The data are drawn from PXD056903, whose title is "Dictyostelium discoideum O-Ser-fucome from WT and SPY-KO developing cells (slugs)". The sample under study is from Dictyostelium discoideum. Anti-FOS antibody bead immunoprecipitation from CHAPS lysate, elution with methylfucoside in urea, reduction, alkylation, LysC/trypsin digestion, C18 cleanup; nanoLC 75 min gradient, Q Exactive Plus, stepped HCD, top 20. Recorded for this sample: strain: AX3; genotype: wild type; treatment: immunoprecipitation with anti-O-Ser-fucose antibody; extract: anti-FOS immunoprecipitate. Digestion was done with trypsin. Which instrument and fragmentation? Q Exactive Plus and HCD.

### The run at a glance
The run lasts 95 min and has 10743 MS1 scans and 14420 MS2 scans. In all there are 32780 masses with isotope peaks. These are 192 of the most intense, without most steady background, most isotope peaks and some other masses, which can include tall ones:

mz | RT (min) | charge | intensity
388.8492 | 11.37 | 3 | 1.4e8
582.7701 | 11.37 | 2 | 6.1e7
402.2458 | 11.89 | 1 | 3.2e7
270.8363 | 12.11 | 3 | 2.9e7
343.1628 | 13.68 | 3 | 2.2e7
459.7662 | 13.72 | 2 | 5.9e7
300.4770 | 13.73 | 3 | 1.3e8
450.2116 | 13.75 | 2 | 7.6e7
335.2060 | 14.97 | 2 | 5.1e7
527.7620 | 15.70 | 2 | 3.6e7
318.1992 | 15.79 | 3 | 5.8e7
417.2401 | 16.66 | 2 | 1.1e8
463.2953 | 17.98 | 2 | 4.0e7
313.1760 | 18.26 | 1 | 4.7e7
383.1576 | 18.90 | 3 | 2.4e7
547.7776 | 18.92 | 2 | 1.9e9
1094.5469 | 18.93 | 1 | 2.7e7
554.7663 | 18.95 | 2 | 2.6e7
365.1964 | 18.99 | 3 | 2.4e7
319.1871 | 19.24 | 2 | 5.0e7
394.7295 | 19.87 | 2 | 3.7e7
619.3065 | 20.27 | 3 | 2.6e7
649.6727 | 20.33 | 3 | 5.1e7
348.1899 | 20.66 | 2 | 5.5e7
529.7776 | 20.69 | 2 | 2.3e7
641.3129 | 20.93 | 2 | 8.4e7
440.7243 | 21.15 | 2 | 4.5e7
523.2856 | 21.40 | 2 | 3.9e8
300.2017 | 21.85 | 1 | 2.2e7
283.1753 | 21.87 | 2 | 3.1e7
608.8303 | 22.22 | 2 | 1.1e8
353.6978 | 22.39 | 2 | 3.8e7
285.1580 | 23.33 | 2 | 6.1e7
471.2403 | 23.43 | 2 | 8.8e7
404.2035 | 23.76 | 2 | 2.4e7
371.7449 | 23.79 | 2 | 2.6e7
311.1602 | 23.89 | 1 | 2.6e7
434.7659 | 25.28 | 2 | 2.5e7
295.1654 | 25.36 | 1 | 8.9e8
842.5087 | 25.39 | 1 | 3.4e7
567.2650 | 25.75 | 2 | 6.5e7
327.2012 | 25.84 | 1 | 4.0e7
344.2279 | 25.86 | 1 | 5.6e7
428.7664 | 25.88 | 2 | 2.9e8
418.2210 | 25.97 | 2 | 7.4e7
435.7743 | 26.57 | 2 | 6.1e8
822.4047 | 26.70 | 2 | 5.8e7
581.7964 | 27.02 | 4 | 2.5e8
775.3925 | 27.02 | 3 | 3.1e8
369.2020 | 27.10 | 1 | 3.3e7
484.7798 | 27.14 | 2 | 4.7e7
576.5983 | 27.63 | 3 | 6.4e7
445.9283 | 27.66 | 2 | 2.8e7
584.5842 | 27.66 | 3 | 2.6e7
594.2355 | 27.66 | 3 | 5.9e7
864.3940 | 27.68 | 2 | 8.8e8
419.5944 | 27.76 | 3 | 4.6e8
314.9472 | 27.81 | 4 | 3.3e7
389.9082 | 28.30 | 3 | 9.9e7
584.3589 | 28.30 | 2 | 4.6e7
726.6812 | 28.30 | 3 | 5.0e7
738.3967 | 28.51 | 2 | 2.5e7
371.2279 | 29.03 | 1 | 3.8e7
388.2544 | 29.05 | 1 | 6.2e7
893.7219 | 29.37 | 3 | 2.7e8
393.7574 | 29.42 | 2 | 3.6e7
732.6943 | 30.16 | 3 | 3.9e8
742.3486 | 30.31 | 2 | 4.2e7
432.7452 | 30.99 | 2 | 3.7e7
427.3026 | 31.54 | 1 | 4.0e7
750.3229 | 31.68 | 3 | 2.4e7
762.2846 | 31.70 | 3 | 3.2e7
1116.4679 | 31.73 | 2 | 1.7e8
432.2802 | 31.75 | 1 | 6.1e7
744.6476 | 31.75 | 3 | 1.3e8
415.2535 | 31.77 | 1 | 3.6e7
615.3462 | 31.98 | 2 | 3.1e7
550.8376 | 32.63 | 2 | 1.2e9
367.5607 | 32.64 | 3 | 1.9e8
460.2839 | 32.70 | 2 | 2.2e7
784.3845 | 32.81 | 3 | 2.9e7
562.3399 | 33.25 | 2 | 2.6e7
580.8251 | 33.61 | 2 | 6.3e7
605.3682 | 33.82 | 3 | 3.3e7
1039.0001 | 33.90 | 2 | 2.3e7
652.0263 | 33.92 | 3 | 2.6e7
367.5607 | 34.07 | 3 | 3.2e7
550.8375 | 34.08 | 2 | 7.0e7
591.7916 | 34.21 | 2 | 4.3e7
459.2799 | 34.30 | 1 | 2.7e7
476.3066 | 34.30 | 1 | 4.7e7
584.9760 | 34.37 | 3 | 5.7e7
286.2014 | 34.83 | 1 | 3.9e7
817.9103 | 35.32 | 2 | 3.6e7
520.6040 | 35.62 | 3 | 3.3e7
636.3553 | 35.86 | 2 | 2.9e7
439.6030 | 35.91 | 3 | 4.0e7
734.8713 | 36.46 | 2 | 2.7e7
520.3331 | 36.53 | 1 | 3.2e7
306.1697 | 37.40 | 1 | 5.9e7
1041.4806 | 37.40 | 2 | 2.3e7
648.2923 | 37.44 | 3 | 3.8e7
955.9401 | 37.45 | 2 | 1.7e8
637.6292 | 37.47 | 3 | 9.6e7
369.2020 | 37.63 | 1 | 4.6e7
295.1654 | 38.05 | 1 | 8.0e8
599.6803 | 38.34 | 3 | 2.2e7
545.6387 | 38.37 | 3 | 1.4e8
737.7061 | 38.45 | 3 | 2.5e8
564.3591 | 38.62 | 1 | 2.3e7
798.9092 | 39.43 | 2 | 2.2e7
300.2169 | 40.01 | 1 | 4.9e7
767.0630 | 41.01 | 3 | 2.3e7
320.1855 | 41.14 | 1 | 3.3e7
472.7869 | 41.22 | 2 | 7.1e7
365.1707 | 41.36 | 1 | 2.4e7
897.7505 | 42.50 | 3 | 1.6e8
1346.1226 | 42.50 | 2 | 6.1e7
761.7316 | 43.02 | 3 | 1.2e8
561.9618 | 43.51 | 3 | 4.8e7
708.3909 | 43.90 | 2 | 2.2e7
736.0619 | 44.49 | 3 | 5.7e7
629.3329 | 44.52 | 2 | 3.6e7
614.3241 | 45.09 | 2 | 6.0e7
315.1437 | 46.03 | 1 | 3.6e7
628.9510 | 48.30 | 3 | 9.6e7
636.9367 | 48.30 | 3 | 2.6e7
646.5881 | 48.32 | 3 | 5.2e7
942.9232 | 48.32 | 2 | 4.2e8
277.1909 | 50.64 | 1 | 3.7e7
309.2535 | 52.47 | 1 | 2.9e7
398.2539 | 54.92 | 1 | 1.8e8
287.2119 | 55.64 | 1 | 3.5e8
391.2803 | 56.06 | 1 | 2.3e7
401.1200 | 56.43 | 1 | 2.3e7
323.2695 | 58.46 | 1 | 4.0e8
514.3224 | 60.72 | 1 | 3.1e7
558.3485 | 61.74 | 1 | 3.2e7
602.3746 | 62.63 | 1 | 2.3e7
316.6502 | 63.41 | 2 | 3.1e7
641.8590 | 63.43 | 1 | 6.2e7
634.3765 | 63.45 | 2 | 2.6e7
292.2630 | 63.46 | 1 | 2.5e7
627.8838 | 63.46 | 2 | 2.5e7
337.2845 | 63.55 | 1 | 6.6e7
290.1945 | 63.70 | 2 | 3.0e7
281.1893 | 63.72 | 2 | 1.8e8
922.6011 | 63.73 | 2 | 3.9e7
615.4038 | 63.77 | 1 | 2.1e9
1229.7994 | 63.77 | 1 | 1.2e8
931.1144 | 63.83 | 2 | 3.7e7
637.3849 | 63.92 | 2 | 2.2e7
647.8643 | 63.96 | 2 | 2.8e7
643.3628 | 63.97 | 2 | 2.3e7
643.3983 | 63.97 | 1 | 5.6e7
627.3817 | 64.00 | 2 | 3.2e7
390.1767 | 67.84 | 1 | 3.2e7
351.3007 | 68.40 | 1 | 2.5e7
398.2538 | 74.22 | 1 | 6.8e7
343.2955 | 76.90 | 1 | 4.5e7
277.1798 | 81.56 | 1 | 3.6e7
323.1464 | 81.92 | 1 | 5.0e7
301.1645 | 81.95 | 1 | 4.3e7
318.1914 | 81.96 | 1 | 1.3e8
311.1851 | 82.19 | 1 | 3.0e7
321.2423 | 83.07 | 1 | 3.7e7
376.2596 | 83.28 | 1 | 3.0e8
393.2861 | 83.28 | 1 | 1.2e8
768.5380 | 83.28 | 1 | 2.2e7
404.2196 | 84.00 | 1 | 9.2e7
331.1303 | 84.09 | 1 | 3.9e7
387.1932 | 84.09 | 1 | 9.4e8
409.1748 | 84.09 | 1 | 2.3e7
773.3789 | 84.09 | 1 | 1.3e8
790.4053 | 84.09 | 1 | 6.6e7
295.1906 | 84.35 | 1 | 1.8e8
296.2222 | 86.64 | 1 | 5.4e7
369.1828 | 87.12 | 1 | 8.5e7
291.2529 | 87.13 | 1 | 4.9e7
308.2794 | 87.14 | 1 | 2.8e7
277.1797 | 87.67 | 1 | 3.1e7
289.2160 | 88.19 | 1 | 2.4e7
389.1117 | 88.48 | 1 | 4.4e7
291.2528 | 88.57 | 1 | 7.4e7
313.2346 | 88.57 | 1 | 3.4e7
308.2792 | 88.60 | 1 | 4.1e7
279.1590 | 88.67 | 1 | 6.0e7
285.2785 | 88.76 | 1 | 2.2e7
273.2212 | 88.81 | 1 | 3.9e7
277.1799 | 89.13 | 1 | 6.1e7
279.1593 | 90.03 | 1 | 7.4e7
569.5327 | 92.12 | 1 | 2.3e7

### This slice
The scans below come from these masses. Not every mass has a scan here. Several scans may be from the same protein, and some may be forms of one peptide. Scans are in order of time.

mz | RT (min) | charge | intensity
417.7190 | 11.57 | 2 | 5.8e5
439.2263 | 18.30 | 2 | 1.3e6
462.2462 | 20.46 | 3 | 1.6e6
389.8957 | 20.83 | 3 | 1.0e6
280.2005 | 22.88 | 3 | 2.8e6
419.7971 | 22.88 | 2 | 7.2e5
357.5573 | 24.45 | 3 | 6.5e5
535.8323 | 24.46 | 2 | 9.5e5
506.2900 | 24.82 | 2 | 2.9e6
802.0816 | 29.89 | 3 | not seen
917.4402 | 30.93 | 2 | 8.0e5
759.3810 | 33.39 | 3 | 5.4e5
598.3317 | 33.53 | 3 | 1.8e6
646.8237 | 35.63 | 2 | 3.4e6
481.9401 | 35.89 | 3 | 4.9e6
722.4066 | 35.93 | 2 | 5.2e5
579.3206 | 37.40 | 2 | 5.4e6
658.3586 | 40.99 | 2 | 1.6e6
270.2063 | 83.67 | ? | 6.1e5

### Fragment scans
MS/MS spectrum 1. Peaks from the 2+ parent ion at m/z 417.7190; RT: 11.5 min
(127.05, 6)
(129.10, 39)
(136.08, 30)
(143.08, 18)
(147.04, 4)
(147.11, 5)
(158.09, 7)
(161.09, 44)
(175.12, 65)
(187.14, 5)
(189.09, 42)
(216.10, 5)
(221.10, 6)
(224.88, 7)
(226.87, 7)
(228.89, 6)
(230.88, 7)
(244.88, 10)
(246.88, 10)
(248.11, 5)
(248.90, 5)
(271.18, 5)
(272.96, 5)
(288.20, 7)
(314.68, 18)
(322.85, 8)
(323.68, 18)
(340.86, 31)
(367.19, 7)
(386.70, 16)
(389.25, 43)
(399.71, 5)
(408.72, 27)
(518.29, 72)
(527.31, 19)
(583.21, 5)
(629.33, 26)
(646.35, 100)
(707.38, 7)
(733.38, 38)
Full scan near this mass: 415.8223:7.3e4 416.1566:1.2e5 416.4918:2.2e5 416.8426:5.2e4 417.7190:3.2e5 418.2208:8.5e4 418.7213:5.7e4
Peak assignments: [(175.12, "y1+ +R"), (288.20, "y2+ +I"), (389.25, "y3+ +T"), (518.29, "y4+ +E"), (646.35, "y5+ +Q"), (323.68, "y5++"), (733.38, "y6+ +S"), (367.19, "y6++"), (189.09, "b2+ +TS"), (158.09, "y1-NH3+"), (271.18, "y2-NH3+"), (629.33, "y5-NH3+"), (314.68, "y5-H2O++"), (161.09, "a2+"), (408.72, "precursor-H2O++"), (216.10, "internal-SQ")]
Top hit: TSQETIR 99%

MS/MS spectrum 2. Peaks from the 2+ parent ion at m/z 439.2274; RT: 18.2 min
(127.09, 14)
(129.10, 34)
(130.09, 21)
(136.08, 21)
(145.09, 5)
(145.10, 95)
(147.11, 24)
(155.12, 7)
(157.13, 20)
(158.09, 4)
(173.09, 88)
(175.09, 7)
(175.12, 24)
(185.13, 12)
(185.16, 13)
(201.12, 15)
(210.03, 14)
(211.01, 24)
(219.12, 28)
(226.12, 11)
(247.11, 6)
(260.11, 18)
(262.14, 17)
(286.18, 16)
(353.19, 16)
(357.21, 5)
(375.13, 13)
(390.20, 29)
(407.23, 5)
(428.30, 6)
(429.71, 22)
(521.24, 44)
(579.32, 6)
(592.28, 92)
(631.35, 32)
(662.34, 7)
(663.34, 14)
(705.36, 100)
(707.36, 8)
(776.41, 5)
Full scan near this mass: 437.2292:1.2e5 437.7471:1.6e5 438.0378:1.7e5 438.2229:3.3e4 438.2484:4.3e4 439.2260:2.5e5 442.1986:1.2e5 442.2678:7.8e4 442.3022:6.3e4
Peak assignments: [(147.11, "y1+ +K"), (262.14, "y2+ +D"), (390.20, "y4+ +GA"), (521.24, "y5+ +M"), (592.28, "y6+ +A"), (705.36, "y7+ +I"), (353.19, "y7++"), (776.41, "y8+ +A"), (173.09, "b2+ +TA"), (286.18, "b3+ +I"), (357.21, "b4+ +A"), (129.10, "y1-H2O+"), (130.09, "y1-NH3+"), (145.10, "a2+"), (157.13, "internal-AI-CO"), (185.13, "internal-AI"), (260.11, "internal-AMG"), (375.13, "internal-MGAD")]
Top hit: TAIAMGADK 99%

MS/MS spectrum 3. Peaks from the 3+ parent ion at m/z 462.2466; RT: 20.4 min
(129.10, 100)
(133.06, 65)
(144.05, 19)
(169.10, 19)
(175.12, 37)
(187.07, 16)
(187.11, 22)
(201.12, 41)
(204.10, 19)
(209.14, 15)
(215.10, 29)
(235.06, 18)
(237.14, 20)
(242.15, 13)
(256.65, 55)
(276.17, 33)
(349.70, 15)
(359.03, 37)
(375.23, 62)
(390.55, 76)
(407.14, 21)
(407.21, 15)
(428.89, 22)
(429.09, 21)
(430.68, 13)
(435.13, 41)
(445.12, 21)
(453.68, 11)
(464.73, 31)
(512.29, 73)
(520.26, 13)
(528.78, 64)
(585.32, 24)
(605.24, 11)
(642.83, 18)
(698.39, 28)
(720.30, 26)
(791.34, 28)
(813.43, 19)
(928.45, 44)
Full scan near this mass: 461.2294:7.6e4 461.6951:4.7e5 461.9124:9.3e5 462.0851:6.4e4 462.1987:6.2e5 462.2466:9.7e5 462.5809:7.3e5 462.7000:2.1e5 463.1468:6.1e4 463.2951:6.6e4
Peak assignments: [(175.12, "y1+ +R"), (276.17, "y2+ +T"), (375.23, "y3+ +V"), (512.29, "y4+ +H"), (256.65, "y4++"), (698.39, "y6+ +SV"), (349.70, "y6++"), (813.43, "y7+ +D"), (407.21, "y7++"), (928.45, "y8+ +D"), (464.73, "y8++"), (528.78, "y9++ +K"), (585.32, "y10++ +I"), (390.55, "y10+++"), (642.83, "y11++ +D"), (428.89, "y11+++"), (215.10, "b2+ +VD"), (520.26, "y9-NH3++"), (187.11, "a2+"), (201.12, "internal-VT"), (209.14, "internal-VH-CO"), (237.14, "internal-VH")]
Top hit: VDIKDDSVHVTR with an M+1 precursor 99%

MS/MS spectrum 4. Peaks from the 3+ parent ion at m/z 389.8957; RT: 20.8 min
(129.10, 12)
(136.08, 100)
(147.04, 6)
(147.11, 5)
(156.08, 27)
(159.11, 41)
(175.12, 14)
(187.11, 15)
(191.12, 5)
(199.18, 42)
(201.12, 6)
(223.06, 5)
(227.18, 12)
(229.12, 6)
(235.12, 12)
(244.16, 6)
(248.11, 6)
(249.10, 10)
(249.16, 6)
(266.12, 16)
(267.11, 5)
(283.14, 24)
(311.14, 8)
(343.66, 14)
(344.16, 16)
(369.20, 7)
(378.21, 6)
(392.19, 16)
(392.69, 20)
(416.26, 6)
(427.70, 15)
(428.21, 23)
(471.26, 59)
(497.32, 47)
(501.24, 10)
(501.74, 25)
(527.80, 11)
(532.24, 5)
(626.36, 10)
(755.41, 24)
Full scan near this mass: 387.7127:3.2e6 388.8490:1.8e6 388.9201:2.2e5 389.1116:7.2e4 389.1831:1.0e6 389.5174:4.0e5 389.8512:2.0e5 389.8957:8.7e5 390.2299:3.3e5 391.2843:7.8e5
Peak assignments: [(175.12, "y1+ +R"), (497.32, "y4+ +PPK"), (249.16, "y4++"), (626.36, "y5+ +E"), (755.41, "y6+ +E"), (378.21, "y6++"), (471.26, "y8++ +SV"), (527.80, "y9++ +I"), (227.18, "b2+ +II"), (369.20, "y6-H2O++"), (199.18, "a2+")]
Top hit: IISVEEPPKR 99%

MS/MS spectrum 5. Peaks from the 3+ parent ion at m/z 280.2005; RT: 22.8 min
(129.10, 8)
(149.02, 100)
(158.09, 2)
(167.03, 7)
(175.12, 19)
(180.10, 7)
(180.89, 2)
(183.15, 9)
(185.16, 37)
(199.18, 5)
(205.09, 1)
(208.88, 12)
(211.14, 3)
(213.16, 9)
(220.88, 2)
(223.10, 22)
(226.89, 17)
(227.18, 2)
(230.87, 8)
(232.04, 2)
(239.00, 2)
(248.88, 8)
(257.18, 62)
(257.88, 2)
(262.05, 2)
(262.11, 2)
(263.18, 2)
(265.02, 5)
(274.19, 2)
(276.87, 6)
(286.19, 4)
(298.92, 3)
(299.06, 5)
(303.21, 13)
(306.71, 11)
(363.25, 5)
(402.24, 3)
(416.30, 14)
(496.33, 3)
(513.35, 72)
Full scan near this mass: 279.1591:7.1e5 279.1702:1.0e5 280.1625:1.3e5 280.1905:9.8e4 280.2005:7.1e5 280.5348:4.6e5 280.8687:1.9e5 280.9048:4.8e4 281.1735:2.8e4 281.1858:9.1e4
Peak assignments: [(175.12, "y1+ +R"), (303.21, "y2+ +K"), (416.30, "y3+ +I"), (513.35, "y4+ +P"), (257.18, "y4++"), (306.71, "y5++ +V"), (363.25, "y6++ +L"), (227.18, "b2+ +IL"), (158.09, "y1-NH3+"), (286.19, "y2-NH3+"), (496.33, "y4-NH3+"), (199.18, "a2+"), (183.15, "internal-PI-CO"), (185.16, "internal-LV-CO"), (211.14, "internal-PI"), (213.16, "internal-LV")]
Top hit: ILVPIKR 99%

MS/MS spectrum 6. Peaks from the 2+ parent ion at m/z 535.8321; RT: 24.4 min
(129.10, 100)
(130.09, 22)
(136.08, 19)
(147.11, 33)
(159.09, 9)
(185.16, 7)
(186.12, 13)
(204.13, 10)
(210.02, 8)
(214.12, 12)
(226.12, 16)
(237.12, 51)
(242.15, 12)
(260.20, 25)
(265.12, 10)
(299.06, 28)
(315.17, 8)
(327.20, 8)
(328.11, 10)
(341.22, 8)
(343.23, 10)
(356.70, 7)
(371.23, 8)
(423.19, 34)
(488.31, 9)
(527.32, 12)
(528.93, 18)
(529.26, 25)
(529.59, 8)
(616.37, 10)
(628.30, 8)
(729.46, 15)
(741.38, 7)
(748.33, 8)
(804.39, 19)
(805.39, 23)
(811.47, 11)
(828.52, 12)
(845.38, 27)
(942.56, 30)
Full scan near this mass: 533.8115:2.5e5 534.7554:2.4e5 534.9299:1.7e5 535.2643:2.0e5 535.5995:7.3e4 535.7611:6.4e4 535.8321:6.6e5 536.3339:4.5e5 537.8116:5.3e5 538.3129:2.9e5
Peak assignments: [(147.11, "y1+ +K"), (260.20, "y2+ +L"), (488.31, "y4+ +VE"), (616.37, "y5+ +Q"), (729.46, "y6+ +I"), (828.52, "y7+ +V"), (942.56, "y8+ +N"), (811.47, "b7+"), (129.10, "y1-H2O+"), (130.09, "y1-NH3+"), (371.23, "y3-H2O+"), (226.12, "b2-NH3+"), (527.32, "precursor-NH3++"), (327.20, "internal-NVI"), (341.22, "internal-VIQ")]
Top hit: KNVIQVELK 99%

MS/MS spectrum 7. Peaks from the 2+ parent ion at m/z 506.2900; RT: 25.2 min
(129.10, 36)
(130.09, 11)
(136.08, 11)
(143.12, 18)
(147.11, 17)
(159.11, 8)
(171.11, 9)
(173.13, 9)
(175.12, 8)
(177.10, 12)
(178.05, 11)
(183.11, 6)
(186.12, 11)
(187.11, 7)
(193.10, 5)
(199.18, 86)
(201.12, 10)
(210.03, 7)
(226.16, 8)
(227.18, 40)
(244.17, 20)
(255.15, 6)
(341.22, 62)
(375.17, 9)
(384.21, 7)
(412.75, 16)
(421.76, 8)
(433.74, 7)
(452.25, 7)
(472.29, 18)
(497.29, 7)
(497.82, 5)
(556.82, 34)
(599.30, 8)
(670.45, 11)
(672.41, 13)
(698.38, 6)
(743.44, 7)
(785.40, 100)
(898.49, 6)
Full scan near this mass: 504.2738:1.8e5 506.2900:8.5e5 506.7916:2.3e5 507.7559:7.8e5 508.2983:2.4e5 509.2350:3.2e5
Against scan 4, this peptide measures about 156.10 Da lighter. The peaks in common include that scan's b2+. Moved by the same mass: that scan's y4+ to 341.22 (y3+ here), y6+ to 599.30 (y5+ here).
Peak assignments: [(147.11, "y1+ +K"), (244.17, "y2+ +P"), (341.22, "y3+ +P"), (599.30, "y5+ +EE"), (698.38, "y6+ +V"), (785.40, "y7+ +S"), (898.49, "y8+ +I"), (227.18, "b2+ +II"), (129.10, "y1-H2O+"), (130.09, "y1-NH3+"), (226.16, "y2-H2O+"), (452.25, "y4-H2O+"), (199.18, "a2+"), (497.29, "precursor-H2O++"), (159.11, "internal-SV-CO"), (173.13, "internal-IS-CO"), (183.11, "internal-IS-H2O"), (187.11, "internal-SV"), (201.12, "internal-IS")]
Top hit: IISVEEPPK 99%

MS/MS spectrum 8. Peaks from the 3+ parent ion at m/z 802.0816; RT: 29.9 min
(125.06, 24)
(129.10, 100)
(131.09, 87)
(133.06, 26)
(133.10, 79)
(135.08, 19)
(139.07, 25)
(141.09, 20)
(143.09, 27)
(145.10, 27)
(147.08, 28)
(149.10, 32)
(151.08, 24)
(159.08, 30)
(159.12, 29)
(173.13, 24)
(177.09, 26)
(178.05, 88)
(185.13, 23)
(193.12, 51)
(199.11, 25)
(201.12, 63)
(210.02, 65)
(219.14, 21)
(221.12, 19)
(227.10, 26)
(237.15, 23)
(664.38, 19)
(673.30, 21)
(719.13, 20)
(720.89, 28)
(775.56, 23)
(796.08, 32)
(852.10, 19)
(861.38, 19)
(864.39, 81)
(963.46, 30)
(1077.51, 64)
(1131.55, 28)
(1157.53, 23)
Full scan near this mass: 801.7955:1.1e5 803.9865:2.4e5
Peak assignments: [(864.39, "y7+"), (963.46, "y8+ +V"), (1077.51, "y9+ +N"), (129.10, "y1-H2O+")]
Top hit: KAELKVETPESLNVDTNC[+57.0215]NLK with an M+2 precursor 60%

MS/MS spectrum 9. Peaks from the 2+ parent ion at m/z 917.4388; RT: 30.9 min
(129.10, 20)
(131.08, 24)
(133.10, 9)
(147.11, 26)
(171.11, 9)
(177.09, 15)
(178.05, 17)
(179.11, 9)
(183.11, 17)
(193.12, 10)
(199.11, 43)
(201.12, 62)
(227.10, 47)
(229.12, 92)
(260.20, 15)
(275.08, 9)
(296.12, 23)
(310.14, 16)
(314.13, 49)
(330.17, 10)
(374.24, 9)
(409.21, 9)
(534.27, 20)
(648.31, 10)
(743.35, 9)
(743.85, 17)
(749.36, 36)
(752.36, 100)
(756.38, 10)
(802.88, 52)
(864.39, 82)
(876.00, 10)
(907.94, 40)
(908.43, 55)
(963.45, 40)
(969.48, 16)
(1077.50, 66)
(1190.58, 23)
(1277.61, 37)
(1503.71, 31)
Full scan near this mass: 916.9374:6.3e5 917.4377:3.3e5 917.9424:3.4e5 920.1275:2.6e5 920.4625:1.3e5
Peak assignments: [(147.11, "y1+ +K"), (260.20, "y2+ +L"), (374.24, "y3+ +N"), (534.27, "y4+ +C[+57.0215]"), (648.31, "y5+ +N"), (749.36, "y6+ +T"), (864.39, "y7+ +D"), (963.45, "y8+ +V"), (1077.50, "y9+ +N"), (1190.58, "y10+ +L"), (1277.61, "y11+ +S"), (1503.71, "y13+ +PE"), (752.36, "y13++"), (802.88, "y14++ +T"), (229.12, "b2+ +VE"), (330.17, "b3+ +T"), (756.38, "b7+"), (969.48, "b9+ +NV"), (129.10, "y1-H2O+"), (743.35, "y13-H2O++"), (743.85, "y13-NH3++"), (409.21, "b4-H2O+"), (201.12, "a2+"), (907.94, "precursor-H2O++"), (908.43, "precursor-NH3++"), (171.11, "internal-TP-CO"), (199.11, "internal-TP"), (227.10, "internal-PE"), (275.08, "internal-NC[+57.0215]"), (296.12, "internal-PES-H2O"), (314.13, "internal-PES")]
Top hit: VETPESLNVDTNC[+57.0215]NLK with an M+1 precursor 99%

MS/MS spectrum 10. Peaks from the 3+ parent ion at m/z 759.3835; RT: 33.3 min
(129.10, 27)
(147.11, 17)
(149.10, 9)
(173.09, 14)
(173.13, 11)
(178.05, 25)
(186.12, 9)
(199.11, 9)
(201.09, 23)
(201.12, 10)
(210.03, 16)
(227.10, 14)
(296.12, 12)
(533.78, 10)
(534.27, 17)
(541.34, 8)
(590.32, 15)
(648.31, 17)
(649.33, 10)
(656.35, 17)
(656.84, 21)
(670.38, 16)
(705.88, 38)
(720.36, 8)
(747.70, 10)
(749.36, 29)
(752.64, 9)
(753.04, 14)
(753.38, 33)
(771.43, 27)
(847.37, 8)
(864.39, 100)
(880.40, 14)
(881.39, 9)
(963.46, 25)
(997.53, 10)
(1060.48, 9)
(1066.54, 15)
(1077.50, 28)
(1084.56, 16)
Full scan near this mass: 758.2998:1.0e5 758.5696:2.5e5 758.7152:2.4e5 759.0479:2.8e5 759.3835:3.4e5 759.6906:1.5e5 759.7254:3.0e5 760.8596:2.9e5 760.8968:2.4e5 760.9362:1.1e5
Peak assignments: [(147.11, "y1+ +K"), (534.27, "y4+ +C[+57.0215]NL"), (648.31, "y5+ +N"), (749.36, "y6+ +T"), (864.39, "y7+ +D"), (963.46, "y8+ +V"), (1077.50, "y9+ +N"), (201.09, "b2+ +AE"), (541.34, "b5+ +LKV"), (670.38, "b6+ +E"), (771.43, "b7+ +T"), (997.53, "b9+ +PE"), (1084.56, "b10+ +S"), (656.35, "b12++ +LN"), (705.88, "b13++ +V"), (129.10, "y1-H2O+"), (847.37, "y7-NH3+"), (1060.48, "y9-NH3+"), (1066.54, "b10-H2O+"), (533.78, "b10-H2O++"), (590.32, "b11-H2O++"), (173.09, "a2+"), (753.04, "precursor-NH3+++"), (173.13, "internal-SL-CO"), (199.11, "internal-TP"), (201.12, "internal-SL"), (227.10, "internal-PE"), (656.84, "b12++ isotope"), (753.38, "precursor-NH3+++ isotope")]
Top hit: AELKVETPESLNVDTNC[+57.0215]NLK with an M+2 precursor 99%

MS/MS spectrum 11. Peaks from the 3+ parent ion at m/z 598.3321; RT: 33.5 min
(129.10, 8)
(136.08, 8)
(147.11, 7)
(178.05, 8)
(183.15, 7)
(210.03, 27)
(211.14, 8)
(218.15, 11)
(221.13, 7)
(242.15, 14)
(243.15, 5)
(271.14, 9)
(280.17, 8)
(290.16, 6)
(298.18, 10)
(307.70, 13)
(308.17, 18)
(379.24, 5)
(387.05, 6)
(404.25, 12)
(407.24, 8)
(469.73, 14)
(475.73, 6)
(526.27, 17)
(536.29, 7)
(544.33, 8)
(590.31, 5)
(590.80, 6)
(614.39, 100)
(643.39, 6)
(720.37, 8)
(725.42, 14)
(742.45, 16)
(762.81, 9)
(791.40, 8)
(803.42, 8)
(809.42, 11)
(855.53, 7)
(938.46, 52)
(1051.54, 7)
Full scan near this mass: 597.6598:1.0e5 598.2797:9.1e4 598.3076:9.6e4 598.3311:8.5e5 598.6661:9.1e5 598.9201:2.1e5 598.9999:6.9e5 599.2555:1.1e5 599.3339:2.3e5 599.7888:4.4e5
Peak assignments: [(147.11, "y1+ +K"), (218.15, "y2+ +A"), (404.25, "y4+ +SV"), (614.39, "y6+ +PL"), (307.70, "y6++"), (742.45, "y7+ +Q"), (855.53, "y8+ +L"), (308.17, "b3+ +GIH"), (407.24, "b4+ +V"), (536.29, "b5+ +E"), (809.42, "b8+ +TTA"), (938.46, "b9+ +E"), (469.73, "b9++"), (1051.54, "b10+ +L"), (526.27, "b10++"), (590.31, "b11++ +Q"), (129.10, "y1-H2O+"), (725.42, "y7-NH3+"), (290.16, "b3-H2O+"), (720.37, "b7-H2O+"), (791.40, "b8-H2O+"), (183.15, "internal-PL-CO"), (211.14, "internal-PL"), (242.15, "internal-LQ"), (280.17, "internal-PLS-H2O"), (298.18, "internal-PLS")]
Top hit: GIHVETTAELQPLSVAK 99%

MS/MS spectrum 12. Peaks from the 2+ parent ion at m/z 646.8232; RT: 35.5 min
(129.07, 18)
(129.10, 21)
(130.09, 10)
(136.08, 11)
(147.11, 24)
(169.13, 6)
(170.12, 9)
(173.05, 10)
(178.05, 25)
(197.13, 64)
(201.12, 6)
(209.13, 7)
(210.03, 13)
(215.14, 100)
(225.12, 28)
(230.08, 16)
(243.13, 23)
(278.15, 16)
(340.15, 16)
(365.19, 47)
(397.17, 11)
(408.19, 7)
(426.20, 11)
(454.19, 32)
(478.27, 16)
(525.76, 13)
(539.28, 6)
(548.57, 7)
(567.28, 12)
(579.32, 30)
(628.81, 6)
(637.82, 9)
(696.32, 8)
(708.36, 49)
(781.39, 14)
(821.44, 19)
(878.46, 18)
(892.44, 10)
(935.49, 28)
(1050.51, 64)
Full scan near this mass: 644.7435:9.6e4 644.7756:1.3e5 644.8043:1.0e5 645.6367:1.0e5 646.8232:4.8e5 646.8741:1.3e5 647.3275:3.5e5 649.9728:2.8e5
Peak assignments: [(147.11, "y1+ +K"), (278.15, "y2+ +M"), (365.19, "y3+ +S"), (478.27, "y4+ +L"), (579.32, "y5+ +T"), (708.36, "y6+ +E"), (821.44, "y7+ +L"), (878.46, "y8+ +G"), (935.49, "y9+ +G"), (1050.51, "y10+ +D"), (525.76, "y10++"), (243.13, "b2+ +EI"), (129.10, "y1-H2O+"), (130.09, "y1-NH3+"), (225.12, "b2-H2O+"), (340.15, "b3-H2O+"), (397.17, "b4-H2O+"), (454.19, "b5-H2O+"), (567.28, "b6-H2O+"), (696.32, "b7-H2O+"), (215.14, "a2+"), (637.82, "precursor-H2O++"), (173.05, "internal-DG"), (201.12, "internal-LS"), (230.08, "internal-DGG")]
Top hit: EIDGGLETLSMK 99%

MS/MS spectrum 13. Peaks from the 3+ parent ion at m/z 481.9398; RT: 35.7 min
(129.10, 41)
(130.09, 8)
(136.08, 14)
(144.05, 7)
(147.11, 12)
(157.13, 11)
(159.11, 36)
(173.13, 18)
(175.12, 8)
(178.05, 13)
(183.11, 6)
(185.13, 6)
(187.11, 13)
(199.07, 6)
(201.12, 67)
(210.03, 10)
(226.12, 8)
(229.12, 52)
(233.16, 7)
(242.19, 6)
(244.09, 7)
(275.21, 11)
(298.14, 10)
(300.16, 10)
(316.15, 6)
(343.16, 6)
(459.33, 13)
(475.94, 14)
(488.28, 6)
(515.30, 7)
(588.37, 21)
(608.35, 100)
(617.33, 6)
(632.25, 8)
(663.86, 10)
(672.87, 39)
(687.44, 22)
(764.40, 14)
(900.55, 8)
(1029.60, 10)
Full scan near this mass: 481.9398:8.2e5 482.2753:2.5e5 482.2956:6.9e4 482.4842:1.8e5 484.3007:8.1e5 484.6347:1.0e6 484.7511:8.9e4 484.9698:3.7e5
Peak assignments: [(147.11, "y1+ +K"), (275.21, "y2+ +K"), (459.33, "y4+ +AL"), (588.37, "y5+ +E"), (687.44, "y6+ +V"), (900.55, "y8+ +NV"), (1029.60, "y9+ +E"), (515.30, "y9++"), (608.35, "y11++ +SV"), (672.87, "y12++ +E"), (229.12, "b2+ +VE"), (316.15, "b3+ +S"), (129.10, "y1-H2O+"), (130.09, "y1-NH3+"), (663.86, "y12-H2O++"), (298.14, "b3-H2O+"), (201.12, "a2+"), (475.94, "precursor-H2O+++"), (157.13, "internal-AL-CO"), (159.11, "internal-SV-CO"), (185.13, "internal-AL"), (187.11, "internal-SV"), (242.19, "internal-LK"), (244.09, "internal-EN"), (300.16, "internal-VEA"), (343.16, "internal-VEN")]
Top hit: VESVENVVEALKK 99%

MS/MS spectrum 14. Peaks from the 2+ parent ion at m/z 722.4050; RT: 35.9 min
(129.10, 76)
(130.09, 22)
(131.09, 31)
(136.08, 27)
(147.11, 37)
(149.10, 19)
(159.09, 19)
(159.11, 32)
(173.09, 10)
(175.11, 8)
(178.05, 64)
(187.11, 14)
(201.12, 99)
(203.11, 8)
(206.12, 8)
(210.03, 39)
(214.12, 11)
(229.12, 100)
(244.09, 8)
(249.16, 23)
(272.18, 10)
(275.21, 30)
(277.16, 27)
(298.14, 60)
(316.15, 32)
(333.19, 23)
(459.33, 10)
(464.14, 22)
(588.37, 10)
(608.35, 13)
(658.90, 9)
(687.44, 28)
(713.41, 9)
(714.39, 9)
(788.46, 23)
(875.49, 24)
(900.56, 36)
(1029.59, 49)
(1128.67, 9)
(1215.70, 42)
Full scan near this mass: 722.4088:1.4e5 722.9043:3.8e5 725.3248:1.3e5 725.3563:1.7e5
Same neutral mass as scan 13, in a different charge state and at about the same time. Shared peaks include that scan's y1+, y2+, y4+, y5+, y6+, y8+, y9+ and y11++.
Peak assignments: [(147.11, "y1+ +K"), (275.21, "y2+ +K"), (459.33, "y4+ +AL"), (588.37, "y5+ +E"), (687.44, "y6+ +V"), (900.56, "y8+ +NV"), (1029.59, "y9+ +E"), (1128.67, "y10+ +V"), (1215.70, "y11+ +S"), (608.35, "y11++"), (229.12, "b2+ +VE"), (316.15, "b3+ +S"), (129.10, "y1-H2O+"), (130.09, "y1-NH3+"), (298.14, "b3-H2O+"), (201.12, "a2+"), (713.41, "precursor-H2O++"), (159.11, "internal-SV-CO"), (187.11, "internal-SV"), (214.12, "internal-NV"), (244.09, "internal-EN")]
Top hit: VESVENVVEALKK 99%

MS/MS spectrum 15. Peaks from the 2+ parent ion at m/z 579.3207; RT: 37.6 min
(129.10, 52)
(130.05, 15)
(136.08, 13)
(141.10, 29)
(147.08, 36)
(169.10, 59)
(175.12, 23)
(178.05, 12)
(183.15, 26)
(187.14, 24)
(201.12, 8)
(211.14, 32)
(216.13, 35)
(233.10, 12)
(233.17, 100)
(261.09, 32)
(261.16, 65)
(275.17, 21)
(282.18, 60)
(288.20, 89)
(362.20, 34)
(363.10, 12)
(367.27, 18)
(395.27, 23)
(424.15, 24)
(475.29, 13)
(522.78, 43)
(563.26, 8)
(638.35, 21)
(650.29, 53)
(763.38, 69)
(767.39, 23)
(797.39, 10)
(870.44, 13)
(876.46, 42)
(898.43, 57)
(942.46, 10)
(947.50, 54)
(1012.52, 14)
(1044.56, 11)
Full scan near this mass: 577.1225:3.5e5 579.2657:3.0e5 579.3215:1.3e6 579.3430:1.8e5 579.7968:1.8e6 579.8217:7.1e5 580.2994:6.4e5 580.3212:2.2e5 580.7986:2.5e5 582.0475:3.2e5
Peak assignments: [(175.12, "y1+ +R"), (288.20, "y2+ +L"), (563.26, "y4+ +C[+57.0215]D"), (650.29, "y5+ +S"), (763.38, "y6+ +I"), (876.46, "y7+ +I"), (947.50, "y8+ +A"), (1044.56, "y9+ +P"), (522.78, "y9++"), (211.14, "b2+ +LP"), (282.18, "b3+ +A"), (395.27, "b4+ +I"), (870.44, "b8+"), (183.15, "a2+"), (367.27, "a4+"), (141.10, "internal-PA-CO"), (169.10, "internal-PA"), (201.12, "internal-IS"), (363.10, "internal-SC[+57.0215]D")]
Top hit: LPAIISC[+57.0215]DLR 99%
Likely interfering peptide: FLMEYISKQ, charge 2, m/z 579.80; its peaks: y1+ 147.08, b2+ 261.16, y2+ 275.17, y3+ 362.20, y4+ 475.29, y5+ 638.35, y6+ 767.39, b6+ 797.39, y7+ 898.43, b8+ 1012.52

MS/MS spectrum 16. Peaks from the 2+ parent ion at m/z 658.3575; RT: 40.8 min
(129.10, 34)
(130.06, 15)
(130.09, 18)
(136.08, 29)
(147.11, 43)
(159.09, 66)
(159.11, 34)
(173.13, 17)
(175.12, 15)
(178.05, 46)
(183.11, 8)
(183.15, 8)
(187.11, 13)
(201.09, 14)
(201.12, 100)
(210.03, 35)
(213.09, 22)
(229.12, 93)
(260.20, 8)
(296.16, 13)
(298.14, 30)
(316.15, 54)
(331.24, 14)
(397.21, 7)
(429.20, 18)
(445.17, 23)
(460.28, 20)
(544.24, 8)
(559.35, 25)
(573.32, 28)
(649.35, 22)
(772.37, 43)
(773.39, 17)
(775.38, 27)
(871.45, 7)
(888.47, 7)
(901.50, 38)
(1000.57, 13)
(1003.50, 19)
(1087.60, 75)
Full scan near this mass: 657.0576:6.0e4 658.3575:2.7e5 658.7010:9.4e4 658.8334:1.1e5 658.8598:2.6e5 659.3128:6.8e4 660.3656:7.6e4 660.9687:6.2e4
Compared with scan 14, this peptide measures about 128.10 Da lighter. Recurring here: that scan's b2+, b3+ and y1+. Moved by the same mass: that scan's y4+ to 331.24 (y3+ here), y5+ to 460.28 (y4+ here), y6+ to 559.35 (y5+ here), y9+ to 901.50 (y8+ here), y10+ to 1000.57 (y9+ here).
Peak assignments: [(147.11, "y1+ +K"), (260.20, "y2+ +L"), (331.24, "y3+ +A"), (460.28, "y4+ +E"), (559.35, "y5+ +V"), (901.50, "y8+ +ENV"), (1000.57, "y9+ +V"), (1087.60, "y10+ +S"), (229.12, "b2+ +VE"), (316.15, "b3+ +S"), (129.10, "y1-H2O+"), (130.09, "y1-NH3+"), (298.14, "b3-H2O+"), (397.21, "b4-H2O+"), (201.12, "a2+"), (649.35, "precursor-H2O++"), (159.11, "internal-SV-CO"), (187.11, "internal-SV"), (201.09, "internal-EA")]
Top hit: VESVENVVEALK 99%

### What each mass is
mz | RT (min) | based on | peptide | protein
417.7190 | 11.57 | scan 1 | TSQETIR | etfb
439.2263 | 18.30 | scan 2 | TAIAMGADK | etfb
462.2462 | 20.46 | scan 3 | VDIKDDSVHVTR with an M+1 precursor | etfb
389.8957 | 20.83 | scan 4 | IISVEEPPKR | etfb
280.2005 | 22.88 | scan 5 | ILVPIKR | etfb
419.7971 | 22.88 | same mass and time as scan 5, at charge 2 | ILVPIKR | etfb
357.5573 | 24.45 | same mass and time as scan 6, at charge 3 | KNVIQVELK | DDB_G0288133
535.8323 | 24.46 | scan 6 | KNVIQVELK | DDB_G0288133
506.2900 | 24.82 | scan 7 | IISVEEPPK | etfb
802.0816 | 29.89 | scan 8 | KAELKVETPESLNVDTNC[+57.0215]NLK with an M+2 precursor (uncertain) | etfb, if the peptide is right
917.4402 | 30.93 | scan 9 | VETPESLNVDTNC[+57.0215]NLK with an M+1 precursor | etfb
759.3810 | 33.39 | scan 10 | AELKVETPESLNVDTNC[+57.0215]NLK with an M+2 precursor | etfb
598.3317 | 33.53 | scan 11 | GIHVETTAELQPLSVAK | etfb
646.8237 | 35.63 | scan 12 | EIDGGLETLSMK | etfb
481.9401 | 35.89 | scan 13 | VESVENVVEALKK | etfb
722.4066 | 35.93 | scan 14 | VESVENVVEALKK | etfb
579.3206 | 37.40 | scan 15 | LPAIISC[+57.0215]DLR | etfb
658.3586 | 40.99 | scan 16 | VESVENVVEALK | etfb
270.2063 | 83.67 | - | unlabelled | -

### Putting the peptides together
- Scans 1, 2, 3, 4, 5, 7, 9, 10, 11, 12, 13, 14, 15 and 16: 13 peptides of Electron transfer flavoprotein subunit beta (etfb, Q54YZ4). These scans cover residues 5-11, 69-101, 148-181, 199-228 and 234-246 of its 250 residues. Scan 8 may belong here too.